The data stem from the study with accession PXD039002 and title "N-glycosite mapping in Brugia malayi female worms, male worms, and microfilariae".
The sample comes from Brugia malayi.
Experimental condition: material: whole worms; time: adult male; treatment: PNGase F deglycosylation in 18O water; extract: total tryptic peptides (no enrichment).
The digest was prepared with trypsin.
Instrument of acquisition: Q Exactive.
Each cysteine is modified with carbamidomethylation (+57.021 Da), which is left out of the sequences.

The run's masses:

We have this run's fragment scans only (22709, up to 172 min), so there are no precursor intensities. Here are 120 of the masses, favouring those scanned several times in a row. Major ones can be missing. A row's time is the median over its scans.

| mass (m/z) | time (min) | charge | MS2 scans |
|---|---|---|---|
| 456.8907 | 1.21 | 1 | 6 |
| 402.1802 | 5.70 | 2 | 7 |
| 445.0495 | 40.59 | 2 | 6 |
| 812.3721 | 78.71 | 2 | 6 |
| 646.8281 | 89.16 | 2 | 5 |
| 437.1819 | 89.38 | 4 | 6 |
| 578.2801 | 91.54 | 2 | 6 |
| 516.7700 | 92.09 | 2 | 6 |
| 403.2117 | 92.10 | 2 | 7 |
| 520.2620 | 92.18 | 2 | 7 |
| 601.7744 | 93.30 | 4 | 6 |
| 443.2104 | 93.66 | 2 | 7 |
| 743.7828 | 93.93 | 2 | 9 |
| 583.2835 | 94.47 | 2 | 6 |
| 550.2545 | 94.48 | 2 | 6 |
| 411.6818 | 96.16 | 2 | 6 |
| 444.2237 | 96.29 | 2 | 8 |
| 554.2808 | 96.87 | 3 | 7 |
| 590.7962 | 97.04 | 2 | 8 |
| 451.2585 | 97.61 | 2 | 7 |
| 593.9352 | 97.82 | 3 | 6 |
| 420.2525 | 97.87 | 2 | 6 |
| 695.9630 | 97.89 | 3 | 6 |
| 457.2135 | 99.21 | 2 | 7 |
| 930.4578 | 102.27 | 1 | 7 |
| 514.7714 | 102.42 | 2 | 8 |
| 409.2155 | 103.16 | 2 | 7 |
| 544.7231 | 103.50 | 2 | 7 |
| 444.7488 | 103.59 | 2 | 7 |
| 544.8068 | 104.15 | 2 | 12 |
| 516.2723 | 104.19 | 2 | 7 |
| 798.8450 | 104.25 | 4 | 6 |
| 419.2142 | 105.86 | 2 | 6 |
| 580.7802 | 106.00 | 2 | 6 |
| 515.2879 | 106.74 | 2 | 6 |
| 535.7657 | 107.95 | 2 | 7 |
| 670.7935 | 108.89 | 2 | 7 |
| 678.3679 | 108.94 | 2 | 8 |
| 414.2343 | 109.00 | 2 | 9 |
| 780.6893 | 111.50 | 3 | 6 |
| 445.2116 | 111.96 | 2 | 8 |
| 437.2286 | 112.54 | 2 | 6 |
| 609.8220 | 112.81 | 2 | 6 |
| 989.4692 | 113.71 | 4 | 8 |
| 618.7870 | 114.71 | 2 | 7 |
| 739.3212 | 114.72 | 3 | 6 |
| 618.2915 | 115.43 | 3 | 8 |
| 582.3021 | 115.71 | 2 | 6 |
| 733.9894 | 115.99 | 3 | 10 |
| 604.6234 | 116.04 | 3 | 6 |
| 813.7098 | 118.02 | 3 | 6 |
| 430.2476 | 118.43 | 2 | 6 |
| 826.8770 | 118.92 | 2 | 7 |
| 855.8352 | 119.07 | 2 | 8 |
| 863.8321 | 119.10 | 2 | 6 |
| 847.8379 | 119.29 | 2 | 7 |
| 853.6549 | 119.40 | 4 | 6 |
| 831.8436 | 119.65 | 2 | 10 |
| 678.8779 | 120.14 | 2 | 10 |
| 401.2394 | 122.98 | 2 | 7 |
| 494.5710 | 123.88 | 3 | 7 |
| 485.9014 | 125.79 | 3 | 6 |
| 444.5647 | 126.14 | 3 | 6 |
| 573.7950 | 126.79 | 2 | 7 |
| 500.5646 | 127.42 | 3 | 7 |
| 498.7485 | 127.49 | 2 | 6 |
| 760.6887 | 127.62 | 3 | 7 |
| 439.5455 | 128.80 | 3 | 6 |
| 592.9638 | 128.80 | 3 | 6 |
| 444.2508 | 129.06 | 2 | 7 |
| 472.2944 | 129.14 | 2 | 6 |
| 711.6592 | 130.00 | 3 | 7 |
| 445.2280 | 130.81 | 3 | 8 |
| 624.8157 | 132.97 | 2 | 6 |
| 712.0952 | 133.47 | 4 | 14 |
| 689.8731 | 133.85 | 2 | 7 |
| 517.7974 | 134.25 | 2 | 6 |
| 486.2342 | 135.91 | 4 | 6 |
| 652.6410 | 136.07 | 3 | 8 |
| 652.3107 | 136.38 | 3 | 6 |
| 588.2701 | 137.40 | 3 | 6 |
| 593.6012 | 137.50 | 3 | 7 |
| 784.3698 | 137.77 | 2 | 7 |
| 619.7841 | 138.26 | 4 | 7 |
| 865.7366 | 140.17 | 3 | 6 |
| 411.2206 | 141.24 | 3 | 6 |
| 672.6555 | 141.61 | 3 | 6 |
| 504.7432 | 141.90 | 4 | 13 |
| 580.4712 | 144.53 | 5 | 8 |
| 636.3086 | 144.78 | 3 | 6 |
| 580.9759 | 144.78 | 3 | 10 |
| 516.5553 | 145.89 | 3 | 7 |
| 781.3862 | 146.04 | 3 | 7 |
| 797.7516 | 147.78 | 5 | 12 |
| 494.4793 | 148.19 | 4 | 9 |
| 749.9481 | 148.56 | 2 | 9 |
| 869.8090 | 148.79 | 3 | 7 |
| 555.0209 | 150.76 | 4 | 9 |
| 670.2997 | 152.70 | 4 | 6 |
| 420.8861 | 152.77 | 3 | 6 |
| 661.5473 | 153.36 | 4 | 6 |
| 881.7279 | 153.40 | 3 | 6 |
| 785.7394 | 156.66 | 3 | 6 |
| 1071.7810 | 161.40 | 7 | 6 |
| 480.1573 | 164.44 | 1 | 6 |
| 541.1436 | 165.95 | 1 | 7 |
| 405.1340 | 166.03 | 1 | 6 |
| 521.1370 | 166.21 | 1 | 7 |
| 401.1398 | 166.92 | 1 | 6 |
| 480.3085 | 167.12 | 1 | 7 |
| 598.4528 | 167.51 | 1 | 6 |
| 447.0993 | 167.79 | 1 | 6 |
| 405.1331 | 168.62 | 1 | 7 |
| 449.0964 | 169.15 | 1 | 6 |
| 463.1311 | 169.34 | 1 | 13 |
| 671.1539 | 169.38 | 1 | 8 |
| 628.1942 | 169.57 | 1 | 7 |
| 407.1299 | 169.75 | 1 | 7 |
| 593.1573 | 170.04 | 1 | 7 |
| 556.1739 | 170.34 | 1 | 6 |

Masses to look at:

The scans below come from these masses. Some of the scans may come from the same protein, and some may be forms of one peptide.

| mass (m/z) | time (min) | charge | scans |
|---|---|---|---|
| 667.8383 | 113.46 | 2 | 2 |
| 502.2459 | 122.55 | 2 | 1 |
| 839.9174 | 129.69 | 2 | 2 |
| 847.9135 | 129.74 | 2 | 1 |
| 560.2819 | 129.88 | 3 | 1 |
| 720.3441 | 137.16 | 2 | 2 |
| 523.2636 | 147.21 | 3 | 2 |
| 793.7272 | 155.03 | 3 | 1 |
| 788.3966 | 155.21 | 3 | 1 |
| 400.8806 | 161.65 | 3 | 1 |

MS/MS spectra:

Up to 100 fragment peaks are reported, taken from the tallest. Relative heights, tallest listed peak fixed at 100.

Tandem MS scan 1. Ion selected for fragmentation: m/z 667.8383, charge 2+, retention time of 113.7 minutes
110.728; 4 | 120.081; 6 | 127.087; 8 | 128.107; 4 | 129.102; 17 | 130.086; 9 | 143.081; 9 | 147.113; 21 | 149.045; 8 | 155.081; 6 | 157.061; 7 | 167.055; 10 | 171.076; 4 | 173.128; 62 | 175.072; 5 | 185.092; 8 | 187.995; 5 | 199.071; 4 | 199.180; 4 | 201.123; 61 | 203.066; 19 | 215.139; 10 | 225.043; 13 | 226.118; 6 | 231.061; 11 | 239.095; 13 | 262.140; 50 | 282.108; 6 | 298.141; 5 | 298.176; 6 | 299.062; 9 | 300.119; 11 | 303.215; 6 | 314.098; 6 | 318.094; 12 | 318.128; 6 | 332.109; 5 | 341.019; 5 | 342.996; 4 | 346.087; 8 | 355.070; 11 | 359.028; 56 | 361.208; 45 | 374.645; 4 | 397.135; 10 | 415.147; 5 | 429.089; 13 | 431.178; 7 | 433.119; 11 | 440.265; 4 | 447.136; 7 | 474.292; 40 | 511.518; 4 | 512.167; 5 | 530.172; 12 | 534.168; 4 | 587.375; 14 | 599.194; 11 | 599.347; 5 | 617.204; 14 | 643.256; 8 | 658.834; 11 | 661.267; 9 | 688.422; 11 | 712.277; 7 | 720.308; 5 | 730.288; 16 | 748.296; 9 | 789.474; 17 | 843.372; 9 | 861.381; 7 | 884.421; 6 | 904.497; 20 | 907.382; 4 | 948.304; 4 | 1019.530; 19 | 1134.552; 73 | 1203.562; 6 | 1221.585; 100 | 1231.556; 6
Assigned peaks: 147.113 is y1 +K | 262.140 is y2 +D | 361.208 is y3 +V | 474.292 is y4 +I | 587.375 is y5 +I | 688.422 is y6 +T | 789.474 is y7 +T | 904.497 is y8 +D | 1019.530 is y9 +D | 1134.552 is y10 +D | 1221.585 is y11 +S | 201.123 is b2 +IS | 431.178 is b4 +DD | 748.296 is b7 +DTT | 861.381 is b8 +I | 129.102 is y1-H2O | 130.086 is y1-NH3 | 298.141 is b3-H2O | 730.288 is b7-H2O | 843.372 is b8-H2O | 173.128 is a2 | 720.308 is a7 | 658.834 is precursor-H2O 2+ | 175.072 is int(SD-CO) | 203.066 is int(SD) | 215.139 is int(TI) | 231.061 is int(DD) | 300.119 is int(DTT-H2O) | 314.098 is int(DDT-H2O) | 318.094 is int(SDD) | 318.128 is int(DTT) | 332.109 is int(DDT) | 346.087 is int(DDD) | 433.119 is int(SDDD) | 447.136 is int(DDDT)
Proposed peptide: ISDDDTTIIVDK, almost certain
From: Bm14711 (bma-unc-60, A0A0J9XNC8)

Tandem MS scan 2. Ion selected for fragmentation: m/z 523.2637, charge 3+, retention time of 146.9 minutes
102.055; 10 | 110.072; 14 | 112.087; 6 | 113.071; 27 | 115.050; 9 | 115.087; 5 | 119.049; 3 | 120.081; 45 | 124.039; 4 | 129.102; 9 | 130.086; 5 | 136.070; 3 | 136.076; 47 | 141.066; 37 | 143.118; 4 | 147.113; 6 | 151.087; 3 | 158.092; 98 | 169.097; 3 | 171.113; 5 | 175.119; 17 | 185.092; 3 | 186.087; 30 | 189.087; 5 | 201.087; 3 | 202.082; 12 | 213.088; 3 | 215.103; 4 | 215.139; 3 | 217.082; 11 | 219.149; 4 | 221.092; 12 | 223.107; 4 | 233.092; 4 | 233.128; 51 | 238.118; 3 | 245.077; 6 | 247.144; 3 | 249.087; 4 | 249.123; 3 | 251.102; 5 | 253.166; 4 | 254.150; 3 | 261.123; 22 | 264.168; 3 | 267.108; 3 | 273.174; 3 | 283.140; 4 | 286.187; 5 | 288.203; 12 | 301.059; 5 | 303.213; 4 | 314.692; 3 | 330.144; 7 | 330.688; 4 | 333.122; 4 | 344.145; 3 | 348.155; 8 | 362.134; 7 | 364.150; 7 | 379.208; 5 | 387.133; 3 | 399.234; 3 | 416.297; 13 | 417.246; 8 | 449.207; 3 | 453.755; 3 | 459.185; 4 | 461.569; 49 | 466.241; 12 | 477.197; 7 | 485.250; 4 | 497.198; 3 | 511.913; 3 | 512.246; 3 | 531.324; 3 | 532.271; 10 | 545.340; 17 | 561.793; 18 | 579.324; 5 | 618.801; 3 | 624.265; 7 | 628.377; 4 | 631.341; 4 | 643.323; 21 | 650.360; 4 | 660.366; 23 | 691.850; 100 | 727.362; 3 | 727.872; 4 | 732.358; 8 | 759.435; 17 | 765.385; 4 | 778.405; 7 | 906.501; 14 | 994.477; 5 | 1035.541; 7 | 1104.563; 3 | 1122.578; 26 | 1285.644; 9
Assigned peaks: 147.113 is y1 +K | 303.213 is y2 +R | 416.297 is y3 +I | 545.340 is y4 +E | 273.174 is y4 2+ | 660.366 is y5 +D | 330.688 is y5 2+ | 759.435 is y6 +V | 906.501 is y7 +F | 453.755 is y7 2+ | 1035.541 is y8 +E | 1122.578 is y9 +S | 561.793 is y9 2+ | 1285.644 is y10 +Y | 643.323 is y10 2+ | 691.850 is y11 2+ +P | 461.569 is y11 3+ | 727.362 is y12 2+ +A | 485.250 is y12 3+ | 186.087 is b2 +NA | 283.140 is b3 +P | 129.102 is y1-H2O | 130.086 is y1-NH3 | 286.187 is y2-NH3 | 264.168 is y4-H2O 2+ | 1104.563 is y9-H2O | 158.092 is a2 | 169.097 is int(AP) | 189.087 is int(SE-CO) | 215.103 is int(VD) | 217.082 is int(SE) | 219.149 is int(FV-CO) | 223.107 is int(YS-CO) | 233.092 is int(YS-H2O) | 233.128 is int(PY-CO) | 245.077 is int(DE) | 247.144 is int(FV) | 251.102 is int(YS) | 261.123 is int(PY) | 330.144 is int(PYS-H2O) | 344.145 is int(VDE) | 348.155 is int(PYS) | 364.150 is int(SEF) | 399.234 is int(EIR) | 477.197 is int(PYSE) | 624.265 is int(PYSEF) | 102.055 is immonium E | 112.087 is immonium R-NH3 | 120.081 is immonium F | 136.076 is immonium Y
Proposed peptide: NAPYSEFVDEIRK, almost certain
From: Bm14711 (bma-unc-60, A0A0J9XNC8)
Apparently also in the isolation window: SNMAVAEVDALSGFR [z=3] - 175.119 is y1 | 202.082 is b2 | 333.122 is b3 | 379.208 is y3 | 466.241 is y4 | 579.324 is y5 | 650.360 is y6 | 765.385 is y7

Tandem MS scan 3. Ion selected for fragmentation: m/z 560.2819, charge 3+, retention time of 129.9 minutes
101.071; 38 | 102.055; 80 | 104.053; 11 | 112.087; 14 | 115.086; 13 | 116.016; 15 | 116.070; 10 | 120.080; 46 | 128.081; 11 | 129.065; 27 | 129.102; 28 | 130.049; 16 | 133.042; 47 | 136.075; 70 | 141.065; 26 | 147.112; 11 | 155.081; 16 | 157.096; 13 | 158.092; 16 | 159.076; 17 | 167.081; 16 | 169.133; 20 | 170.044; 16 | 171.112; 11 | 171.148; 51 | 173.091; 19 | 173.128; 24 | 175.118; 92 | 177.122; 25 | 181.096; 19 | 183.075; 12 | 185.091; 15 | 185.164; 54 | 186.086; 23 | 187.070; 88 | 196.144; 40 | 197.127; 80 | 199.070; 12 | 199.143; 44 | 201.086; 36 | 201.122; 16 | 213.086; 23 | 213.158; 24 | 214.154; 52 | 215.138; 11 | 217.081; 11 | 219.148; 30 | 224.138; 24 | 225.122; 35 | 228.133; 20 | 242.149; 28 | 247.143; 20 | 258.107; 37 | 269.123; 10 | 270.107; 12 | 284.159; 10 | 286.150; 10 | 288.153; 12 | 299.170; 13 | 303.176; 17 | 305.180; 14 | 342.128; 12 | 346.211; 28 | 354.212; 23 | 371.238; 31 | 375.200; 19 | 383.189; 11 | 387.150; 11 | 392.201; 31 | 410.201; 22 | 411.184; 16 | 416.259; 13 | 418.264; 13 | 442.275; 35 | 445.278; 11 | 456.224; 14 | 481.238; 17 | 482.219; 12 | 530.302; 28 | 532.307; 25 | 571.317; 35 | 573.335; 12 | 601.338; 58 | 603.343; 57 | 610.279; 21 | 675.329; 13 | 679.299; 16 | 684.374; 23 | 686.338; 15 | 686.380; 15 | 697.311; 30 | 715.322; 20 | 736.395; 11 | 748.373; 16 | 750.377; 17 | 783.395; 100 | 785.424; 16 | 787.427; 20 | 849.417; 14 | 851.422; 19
Assigned peaks: 175.118 is y1 +R | 371.238 is y3 +PV | 442.275 is y4 +A | 571.317 is y5 +E | 686.338 is y6 +D | 783.395 is y7 +P | 392.201 is y7 2+ | 199.143 is b2 +VV | 346.211 is b3 +F | 445.278 is b4 +V | 573.335 is b5 +Q | 736.395 is b6 +Y | 158.092 is y1-NH3 | 354.212 is y3-NH3 | 171.148 is a2 | 342.128 is int(PDE) | 375.200 is int(FVQ) | 101.071 is immonium Q | 102.055 is immonium E | 112.087 is immonium R-NH3 | 120.080 is immonium F | 133.042 is immonium C(cam) | 136.075 is immonium Y
Proposed peptide: VVFVQYCPDEAPVR, almost certain
From: Bm14711 (bma-unc-60, A0A0J9XNC8)

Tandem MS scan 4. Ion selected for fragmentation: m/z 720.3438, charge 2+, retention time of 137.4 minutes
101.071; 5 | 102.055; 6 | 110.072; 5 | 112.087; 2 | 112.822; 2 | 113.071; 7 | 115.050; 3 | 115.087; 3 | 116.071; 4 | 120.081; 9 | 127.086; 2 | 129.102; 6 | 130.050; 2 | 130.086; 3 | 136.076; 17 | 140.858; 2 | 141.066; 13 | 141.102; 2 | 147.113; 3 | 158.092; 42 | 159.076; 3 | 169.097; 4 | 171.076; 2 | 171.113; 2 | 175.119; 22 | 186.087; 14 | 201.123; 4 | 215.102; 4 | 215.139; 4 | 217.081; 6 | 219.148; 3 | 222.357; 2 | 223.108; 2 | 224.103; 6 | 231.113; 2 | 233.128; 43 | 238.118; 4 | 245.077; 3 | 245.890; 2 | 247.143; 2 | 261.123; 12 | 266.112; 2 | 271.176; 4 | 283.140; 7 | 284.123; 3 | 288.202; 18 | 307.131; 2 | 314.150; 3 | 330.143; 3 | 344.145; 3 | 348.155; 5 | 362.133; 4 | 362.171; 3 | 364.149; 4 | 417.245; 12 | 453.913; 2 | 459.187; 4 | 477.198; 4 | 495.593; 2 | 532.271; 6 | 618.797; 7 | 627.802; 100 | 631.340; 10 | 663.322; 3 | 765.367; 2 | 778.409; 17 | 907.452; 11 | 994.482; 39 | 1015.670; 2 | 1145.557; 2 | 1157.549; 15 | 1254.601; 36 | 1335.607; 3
Relative to scan 2, the neutral mass is about 128.10 Da lighter. The peaks in common include that scan's b2 and b3. Moved by the same mass: that scan's y2 to 175.119 (y1 here), y3 to 288.202 (y2 here), y4 to 417.245 (y3 here), y5 to 532.271 (y4 here), y6 to 631.340 (y5 here).
Assigned peaks: 175.119 is y1 +R | 288.202 is y2 +I | 417.245 is y3 +E | 532.271 is y4 +D | 631.340 is y5 +V | 778.409 is y6 +F | 907.452 is y7 +E | 994.482 is y8 +S | 1157.549 is y9 +Y | 1254.601 is y10 +P | 627.802 is y10 2+ | 663.322 is y11 2+ +A | 186.087 is b2 +NA | 283.140 is b3 +P | 271.176 is y2-NH3 | 618.797 is y10-H2O 2+ | 266.112 is b3-NH3 | 158.092 is a2 | 141.102 is int(AP-CO) | 169.097 is int(AP) | 215.102 is int(VD) | 217.081 is int(SE) | 219.148 is int(FV-CO) | 233.128 is int(PY-CO) | 245.077 is int(DE) | 247.143 is int(FV) | 261.123 is int(PY) | 330.143 is int(PYS-H2O) | 344.145 is int(VDE) | 348.155 is int(PYS) | 362.171 is int(FVD) | 364.149 is int(SEF) | 477.198 is int(PYSE) | 102.055 is immonium E | 112.087 is immonium R-NH3 | 120.081 is immonium F | 136.076 is immonium Y
Proposed peptide: NAPYSEFVDEIR, almost certain
From: Bm14711 (bma-unc-60, A0A0J9XNC8)

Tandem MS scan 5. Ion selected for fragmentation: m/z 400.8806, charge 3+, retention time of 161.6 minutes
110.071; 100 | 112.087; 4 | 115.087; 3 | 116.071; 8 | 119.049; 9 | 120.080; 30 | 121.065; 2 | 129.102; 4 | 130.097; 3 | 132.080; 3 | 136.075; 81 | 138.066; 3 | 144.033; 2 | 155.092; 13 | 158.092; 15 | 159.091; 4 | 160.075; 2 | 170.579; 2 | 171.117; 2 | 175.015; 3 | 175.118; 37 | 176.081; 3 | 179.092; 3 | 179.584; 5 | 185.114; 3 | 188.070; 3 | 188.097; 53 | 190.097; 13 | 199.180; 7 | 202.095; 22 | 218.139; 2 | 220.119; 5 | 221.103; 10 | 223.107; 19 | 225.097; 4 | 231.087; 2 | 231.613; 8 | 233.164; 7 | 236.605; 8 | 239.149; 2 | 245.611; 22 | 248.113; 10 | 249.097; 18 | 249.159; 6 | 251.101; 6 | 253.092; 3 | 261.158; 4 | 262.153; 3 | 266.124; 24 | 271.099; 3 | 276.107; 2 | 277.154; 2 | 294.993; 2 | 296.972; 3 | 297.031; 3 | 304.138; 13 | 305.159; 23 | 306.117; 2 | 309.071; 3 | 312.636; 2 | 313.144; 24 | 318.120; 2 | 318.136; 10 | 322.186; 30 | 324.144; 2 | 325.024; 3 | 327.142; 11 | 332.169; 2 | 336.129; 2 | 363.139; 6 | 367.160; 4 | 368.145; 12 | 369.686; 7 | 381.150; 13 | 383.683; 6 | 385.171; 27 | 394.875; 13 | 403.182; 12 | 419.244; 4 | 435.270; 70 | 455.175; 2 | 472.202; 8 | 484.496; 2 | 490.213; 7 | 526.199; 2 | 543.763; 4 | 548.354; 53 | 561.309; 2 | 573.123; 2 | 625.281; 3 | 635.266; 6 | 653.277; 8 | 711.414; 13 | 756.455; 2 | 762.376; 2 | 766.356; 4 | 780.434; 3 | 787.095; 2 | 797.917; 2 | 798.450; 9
Assigned peaks: 175.118 is y1 +R | 322.186 is y2 +F | 435.270 is y3 +I | 218.139 is y3 2+ | 548.354 is y4 +I | 711.414 is y5 +Y | 798.450 is y6 +S | 266.124 is b2 +HQ | 403.182 is b3 +H | 202.095 is b3 2+ | 490.213 is b4 +S | 245.611 is b4 2+ | 653.277 is b5 +Y | 327.142 is b5 2+ | 766.356 is b6 +I | 383.683 is b6 2+ | 158.092 is y1-NH3 | 305.159 is y2-NH3 | 780.434 is y6-H2O | 248.113 is b2-H2O | 249.097 is b2-NH3 | 385.171 is b3-H2O | 472.202 is b4-H2O | 236.605 is b4-H2O 2+ | 635.266 is b5-H2O | 318.136 is b5-H2O 2+ | 625.281 is a5 | 394.875 is precursor-H2O 3+ | 223.107 is int(SY-CO) | 225.097 is int(HS) | 233.164 is int(IF-CO) | 249.159 is int(YI-CO) | 251.101 is int(SY) | 261.158 is int(IF) | 277.154 is int(YI) | 110.071 is immonium H | 112.087 is immonium R-NH3 | 120.080 is immonium F | 136.075 is immonium Y
Proposed peptide: HQHSYIIFR, almost certain
From: Bm14711 (bma-unc-60, A0A0J9XNC8)

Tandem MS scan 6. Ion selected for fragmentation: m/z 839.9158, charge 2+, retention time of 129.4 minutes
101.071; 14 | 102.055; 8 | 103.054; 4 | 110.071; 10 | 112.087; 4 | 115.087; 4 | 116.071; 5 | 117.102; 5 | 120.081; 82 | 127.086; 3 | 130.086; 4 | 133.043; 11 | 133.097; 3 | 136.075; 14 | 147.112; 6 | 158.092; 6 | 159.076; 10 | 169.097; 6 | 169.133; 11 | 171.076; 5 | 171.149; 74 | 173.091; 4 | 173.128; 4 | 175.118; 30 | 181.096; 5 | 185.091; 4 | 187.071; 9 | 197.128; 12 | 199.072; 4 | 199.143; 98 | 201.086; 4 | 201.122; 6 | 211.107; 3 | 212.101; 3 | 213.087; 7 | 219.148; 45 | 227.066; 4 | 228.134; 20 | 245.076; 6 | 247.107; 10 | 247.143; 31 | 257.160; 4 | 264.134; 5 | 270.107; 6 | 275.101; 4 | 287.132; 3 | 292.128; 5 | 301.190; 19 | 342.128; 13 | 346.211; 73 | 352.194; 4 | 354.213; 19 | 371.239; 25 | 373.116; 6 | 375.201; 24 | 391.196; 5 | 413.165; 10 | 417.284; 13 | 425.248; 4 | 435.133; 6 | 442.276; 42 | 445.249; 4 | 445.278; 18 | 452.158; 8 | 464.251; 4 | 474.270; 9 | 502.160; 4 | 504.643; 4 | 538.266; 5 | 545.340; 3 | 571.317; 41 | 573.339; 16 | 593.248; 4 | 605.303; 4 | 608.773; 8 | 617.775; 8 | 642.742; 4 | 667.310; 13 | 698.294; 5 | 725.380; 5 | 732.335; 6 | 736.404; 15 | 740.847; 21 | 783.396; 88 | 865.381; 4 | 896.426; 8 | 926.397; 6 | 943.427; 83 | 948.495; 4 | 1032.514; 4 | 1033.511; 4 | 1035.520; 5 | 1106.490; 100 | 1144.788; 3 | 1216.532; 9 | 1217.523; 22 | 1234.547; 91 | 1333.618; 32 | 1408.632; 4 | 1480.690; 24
Same neutral mass as scan 3, in a different charge state and at about the same time. Recurring here: scan 3's b4, b5, b6, y1, y3, y4, y5 and y7.
Assigned peaks: 175.118 is y1 +R | 371.239 is y3 +PV | 442.276 is y4 +A | 571.317 is y5 +E | 783.396 is y7 +PD | 943.427 is y8 +C | 1106.490 is y9 +Y | 1234.547 is y10 +Q | 617.775 is y10 2+ | 1333.618 is y11 +V | 667.310 is y11 2+ | 1480.690 is y12 +F | 740.847 is y12 2+ | 199.143 is b2 +VV | 346.211 is b3 +F | 445.278 is b4 +V | 573.339 is b5 +Q | 736.404 is b6 +Y | 896.426 is b7 +C | 158.092 is y1-NH3 | 257.160 is y2-NH3 | 354.213 is y3-NH3 | 425.248 is y4-NH3 | 926.397 is y8-NH3 | 1216.532 is y10-H2O | 1217.523 is y10-NH3 | 608.773 is y10-H2O 2+ | 732.335 is y12-NH3 2+ | 171.149 is a2 | 417.284 is a4 | 545.340 is a5 | 169.097 is int(AP) | 169.133 is int(PV-CO) | 173.091 is int(EA-CO) | 185.091 is int(PD-CO) | 197.128 is int(PV) | 201.086 is int(EA) | 213.087 is int(PD) | 219.148 is int(VF-CO) | 227.066 is int(DE-H2O) | 228.134 is int(VQ) | 245.076 is int(DE) | 247.143 is int(VF) | 264.134 is int(QY-CO) | 292.128 is int(QY) | 342.128 is int(PDE) | 373.116 is int(CPD) | 375.201 is int(FVQ) | 391.196 is int(VQY) | 413.165 is int(PDEA) | 452.158 is int(QYC) | 474.270 is int(VFVQ) | 502.160 is int(CPDE) | 538.266 is int(FVQY) | 101.071 is immonium Q | 102.055 is immonium E | 112.087 is immonium R-NH3 | 120.081 is immonium F | 133.043 is immonium C(cam) | 136.075 is immonium Y
Proposed peptide: VVFVQYCPDEAPVR, almost certain
From: Bm14711 (bma-unc-60, A0A0J9XNC8)

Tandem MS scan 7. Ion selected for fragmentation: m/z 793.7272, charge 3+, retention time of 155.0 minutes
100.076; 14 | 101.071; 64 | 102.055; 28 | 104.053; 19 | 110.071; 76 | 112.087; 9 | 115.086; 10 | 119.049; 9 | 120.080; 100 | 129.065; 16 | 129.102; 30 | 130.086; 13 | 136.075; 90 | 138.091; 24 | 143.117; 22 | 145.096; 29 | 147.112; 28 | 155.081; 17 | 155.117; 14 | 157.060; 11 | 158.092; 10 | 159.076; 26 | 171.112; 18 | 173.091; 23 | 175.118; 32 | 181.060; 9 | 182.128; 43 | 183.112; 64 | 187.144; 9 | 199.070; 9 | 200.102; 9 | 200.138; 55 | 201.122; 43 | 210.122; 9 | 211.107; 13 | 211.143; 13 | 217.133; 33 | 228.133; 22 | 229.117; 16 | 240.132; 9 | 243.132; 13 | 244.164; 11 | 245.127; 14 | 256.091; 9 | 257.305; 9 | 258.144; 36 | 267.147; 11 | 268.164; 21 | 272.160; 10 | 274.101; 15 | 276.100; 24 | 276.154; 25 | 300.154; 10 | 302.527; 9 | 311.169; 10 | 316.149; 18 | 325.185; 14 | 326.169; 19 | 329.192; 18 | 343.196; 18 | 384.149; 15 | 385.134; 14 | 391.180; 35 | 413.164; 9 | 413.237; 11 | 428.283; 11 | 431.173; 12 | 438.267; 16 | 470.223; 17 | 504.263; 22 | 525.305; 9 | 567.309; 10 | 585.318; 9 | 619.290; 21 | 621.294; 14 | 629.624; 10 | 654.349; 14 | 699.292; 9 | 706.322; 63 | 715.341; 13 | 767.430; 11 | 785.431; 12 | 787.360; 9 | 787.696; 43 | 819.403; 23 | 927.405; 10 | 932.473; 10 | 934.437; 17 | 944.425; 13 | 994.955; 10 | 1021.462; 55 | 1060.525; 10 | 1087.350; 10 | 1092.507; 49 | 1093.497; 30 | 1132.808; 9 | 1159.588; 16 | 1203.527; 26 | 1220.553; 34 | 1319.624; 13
Assigned peaks: 147.112 is y1 +K | 276.154 is y2 +E | 391.180 is y3 +D | 504.263 is y4 +I | 619.290 is y5 +D | 706.322 is y6 +S | 819.403 is y7 +I | 934.437 is y8 +D | 1021.462 is y9 +S | 1092.507 is y10 +A | 1220.553 is y11 +Q | 1319.624 is y12 +V | 173.091 is b2 +AT | 343.196 is b4 +LG | 585.318 is b6 +LE | 785.431 is b8 +SL | 932.473 is b9 +M[+15.9949] | 1060.525 is b10 +Q | 1159.588 is b11 +V | 129.102 is y1-H2O | 130.086 is y1-NH3 | 258.144 is y2-H2O | 1203.527 is y11-NH3 | 715.341 is y13-H2O 2+ | 155.081 is b2-H2O | 268.164 is b3-H2O | 325.185 is b4-H2O | 438.267 is b5-H2O | 567.309 is b6-H2O | 767.430 is b8-H2O | 145.096 is a2 | 256.091 is int(ASD-H2O) | 272.160 is int(TLG) | 274.101 is int(ASD) | 300.154 is int(GLE) | 316.149 is int(SDI) | 413.237 is int(LGLE) | 431.173 is int(DISD) | 101.071 is immonium Q | 102.055 is immonium E | 104.053 is immonium M
Proposed peptide: ATLGLESLM[+15.9949]QVQASDISDIDEK, almost certain
From: Bm14711 (bma-unc-60, A0A0J9XNC8)

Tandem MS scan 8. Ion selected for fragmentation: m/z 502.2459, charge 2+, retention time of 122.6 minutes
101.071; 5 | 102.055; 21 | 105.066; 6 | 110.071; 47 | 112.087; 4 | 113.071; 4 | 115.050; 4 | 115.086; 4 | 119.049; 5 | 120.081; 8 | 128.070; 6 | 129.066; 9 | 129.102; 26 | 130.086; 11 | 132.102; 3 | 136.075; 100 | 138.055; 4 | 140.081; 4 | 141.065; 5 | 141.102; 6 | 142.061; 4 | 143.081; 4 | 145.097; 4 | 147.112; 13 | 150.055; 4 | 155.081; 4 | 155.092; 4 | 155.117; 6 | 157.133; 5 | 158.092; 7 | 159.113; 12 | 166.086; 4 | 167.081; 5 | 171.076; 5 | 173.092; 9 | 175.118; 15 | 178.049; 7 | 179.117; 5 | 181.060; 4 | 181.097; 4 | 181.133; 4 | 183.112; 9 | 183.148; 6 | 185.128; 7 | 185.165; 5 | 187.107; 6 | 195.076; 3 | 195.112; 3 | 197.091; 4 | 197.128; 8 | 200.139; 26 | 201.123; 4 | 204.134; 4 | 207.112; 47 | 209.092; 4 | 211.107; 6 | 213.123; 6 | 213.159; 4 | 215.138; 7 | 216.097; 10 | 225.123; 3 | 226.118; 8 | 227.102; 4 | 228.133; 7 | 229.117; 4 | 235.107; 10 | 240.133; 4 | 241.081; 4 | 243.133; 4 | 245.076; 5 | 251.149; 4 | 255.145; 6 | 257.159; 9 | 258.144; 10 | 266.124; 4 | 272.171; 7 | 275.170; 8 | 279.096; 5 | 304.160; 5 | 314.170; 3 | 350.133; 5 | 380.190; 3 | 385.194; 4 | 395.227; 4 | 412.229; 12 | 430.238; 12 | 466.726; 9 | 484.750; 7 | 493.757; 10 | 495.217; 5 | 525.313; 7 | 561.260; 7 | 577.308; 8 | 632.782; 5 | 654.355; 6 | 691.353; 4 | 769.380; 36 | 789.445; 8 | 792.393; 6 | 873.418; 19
Assigned peaks: 147.112 is y1 +K | 275.170 is y2 +Q | 412.229 is y3 +H | 525.313 is y4 +L | 654.355 is y5 +E | 769.380 is y6 +D | 385.194 is y6 2+ | 466.726 is y7 2+ +Y | 235.107 is b2 +AY | 350.133 is b3 +D | 129.102 is y1-H2O | 130.086 is y1-NH3 | 257.159 is y2-H2O | 258.144 is y2-NH3 | 207.112 is a2 | 380.190 is int(ELH) | 495.217 is int(DELH) | 101.071 is immonium Q | 102.055 is immonium E | 110.071 is immonium H | 136.075 is immonium Y
Proposed peptide: AYDELHQK, almost certain
From: Bm14711 (bma-unc-60, A0A0J9XNC8)

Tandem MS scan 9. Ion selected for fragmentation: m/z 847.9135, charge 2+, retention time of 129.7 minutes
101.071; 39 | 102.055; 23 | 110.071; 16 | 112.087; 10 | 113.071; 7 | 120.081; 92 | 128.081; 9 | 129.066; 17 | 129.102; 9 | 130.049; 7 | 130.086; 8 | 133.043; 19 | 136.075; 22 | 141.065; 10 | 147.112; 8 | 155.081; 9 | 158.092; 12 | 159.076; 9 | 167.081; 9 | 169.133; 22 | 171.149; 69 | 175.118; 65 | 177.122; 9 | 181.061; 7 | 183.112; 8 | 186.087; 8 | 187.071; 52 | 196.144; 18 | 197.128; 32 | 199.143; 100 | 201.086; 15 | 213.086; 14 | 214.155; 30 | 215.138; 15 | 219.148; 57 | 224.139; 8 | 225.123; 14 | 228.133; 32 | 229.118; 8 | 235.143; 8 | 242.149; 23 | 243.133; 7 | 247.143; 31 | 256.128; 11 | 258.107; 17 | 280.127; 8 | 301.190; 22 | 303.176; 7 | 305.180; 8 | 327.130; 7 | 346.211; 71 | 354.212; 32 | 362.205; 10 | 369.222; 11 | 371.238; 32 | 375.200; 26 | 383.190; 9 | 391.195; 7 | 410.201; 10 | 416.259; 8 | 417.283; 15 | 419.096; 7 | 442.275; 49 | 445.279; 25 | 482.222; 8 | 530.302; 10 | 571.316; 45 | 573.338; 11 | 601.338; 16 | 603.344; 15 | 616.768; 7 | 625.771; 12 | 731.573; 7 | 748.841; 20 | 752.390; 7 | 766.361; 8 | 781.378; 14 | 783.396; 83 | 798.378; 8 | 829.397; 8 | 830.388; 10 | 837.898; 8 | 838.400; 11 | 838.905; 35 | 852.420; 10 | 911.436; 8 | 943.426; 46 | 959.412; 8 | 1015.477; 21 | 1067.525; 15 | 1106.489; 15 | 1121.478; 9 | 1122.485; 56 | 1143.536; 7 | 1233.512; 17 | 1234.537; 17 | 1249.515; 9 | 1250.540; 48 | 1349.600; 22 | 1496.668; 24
Assigned peaks: none made
Proposed peptide: unknown

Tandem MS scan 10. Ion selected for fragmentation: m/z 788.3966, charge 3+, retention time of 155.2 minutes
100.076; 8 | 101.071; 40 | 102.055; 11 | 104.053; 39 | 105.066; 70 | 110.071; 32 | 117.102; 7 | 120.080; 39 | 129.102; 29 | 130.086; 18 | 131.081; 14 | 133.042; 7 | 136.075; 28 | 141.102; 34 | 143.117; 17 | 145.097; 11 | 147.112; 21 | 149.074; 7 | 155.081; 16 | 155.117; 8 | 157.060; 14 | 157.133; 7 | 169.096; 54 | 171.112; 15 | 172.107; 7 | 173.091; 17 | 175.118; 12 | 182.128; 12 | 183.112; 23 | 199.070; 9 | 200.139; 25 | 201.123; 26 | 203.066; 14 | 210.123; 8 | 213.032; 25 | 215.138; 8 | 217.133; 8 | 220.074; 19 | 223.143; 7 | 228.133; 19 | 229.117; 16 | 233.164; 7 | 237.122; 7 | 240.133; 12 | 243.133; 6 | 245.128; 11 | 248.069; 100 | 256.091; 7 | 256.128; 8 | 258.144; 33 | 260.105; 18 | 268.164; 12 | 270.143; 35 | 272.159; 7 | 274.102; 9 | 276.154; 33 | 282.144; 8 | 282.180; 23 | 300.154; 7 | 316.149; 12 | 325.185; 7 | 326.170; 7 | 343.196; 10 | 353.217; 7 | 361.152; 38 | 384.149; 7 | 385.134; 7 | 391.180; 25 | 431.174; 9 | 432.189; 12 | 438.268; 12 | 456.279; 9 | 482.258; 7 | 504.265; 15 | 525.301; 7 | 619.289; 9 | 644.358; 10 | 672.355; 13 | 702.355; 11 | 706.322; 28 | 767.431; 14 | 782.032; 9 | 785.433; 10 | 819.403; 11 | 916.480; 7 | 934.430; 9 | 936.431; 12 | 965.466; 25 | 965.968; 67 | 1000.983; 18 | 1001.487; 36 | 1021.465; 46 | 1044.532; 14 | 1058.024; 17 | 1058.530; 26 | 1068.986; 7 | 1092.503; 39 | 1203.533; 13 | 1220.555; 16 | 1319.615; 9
Relative to scan 7, the neutral mass is about 15.99 Da lighter. The peaks in common include scan 7's y5, y6, y7, y8, y9, y10, y11 and y12. Moved by the same mass: that scan's b9 to 916.480, b10 to 1044.532.
Assigned peaks: 147.112 is y1 +K | 276.154 is y2 +E | 391.180 is y3 +D | 504.265 is y4 +I | 619.289 is y5 +D | 706.322 is y6 +S | 819.403 is y7 +I | 934.430 is y8 +D | 1021.465 is y9 +S | 1092.503 is y10 +A | 1220.555 is y11 +Q | 1319.615 is y12 +V | 173.091 is b2 +AT | 343.196 is b4 +LG | 456.279 is b5 +L | 672.355 is b7 +ES | 785.433 is b8 +L | 916.480 is b9 +M | 1044.532 is b10 +Q | 129.102 is y1-H2O | 130.086 is y1-NH3 | 258.144 is y2-H2O | 1203.533 is y11-NH3 | 155.081 is b2-H2O | 268.164 is b3-H2O | 325.185 is b4-H2O | 438.268 is b5-H2O | 767.431 is b8-H2O | 145.097 is a2 | 644.358 is a7 | 256.091 is int(ASD-H2O) | 272.159 is int(TLG) | 274.102 is int(ASD) | 282.144 is int(GLE-H2O) | 300.154 is int(GLE) | 316.149 is int(SDI) | 431.174 is int(DISD) | 101.071 is immonium Q | 102.055 is immonium E | 104.053 is immonium M
Proposed peptide: ATLGLESLMQVQASDISDIDEK, almost certain
From: Bm14711 (bma-unc-60, A0A0J9XNC8)

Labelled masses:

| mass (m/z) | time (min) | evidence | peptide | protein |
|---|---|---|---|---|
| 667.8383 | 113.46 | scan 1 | ISDDDTTIIVDK | bma-unc-60 |
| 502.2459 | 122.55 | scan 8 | AYDELHQK | bma-unc-60 |
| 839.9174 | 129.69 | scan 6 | VVFVQYCPDEAPVR | bma-unc-60 |
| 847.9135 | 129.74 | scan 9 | unknown | - |
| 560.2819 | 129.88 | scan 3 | VVFVQYCPDEAPVR | bma-unc-60 |
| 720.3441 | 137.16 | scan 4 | NAPYSEFVDEIR | bma-unc-60 |
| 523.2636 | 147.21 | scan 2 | NAPYSEFVDEIRK | bma-unc-60 |
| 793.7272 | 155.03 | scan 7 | ATLGLESLM[+15.9949]QVQASDISDIDEK | bma-unc-60 |
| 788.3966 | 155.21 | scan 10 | ATLGLESLMQVQASDISDIDEK | bma-unc-60 |
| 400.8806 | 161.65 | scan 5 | HQHSYIIFR | bma-unc-60 |

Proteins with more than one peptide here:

- Scans 1, 2, 3, 4, 5, 6, 7, 8 and 10: 7 peptides of Bm14711 (bma-unc-60, A0A0J9XNC8). These scans cover residues 25-53, 58-70, 103-116 and 130-151 of its 163 residues.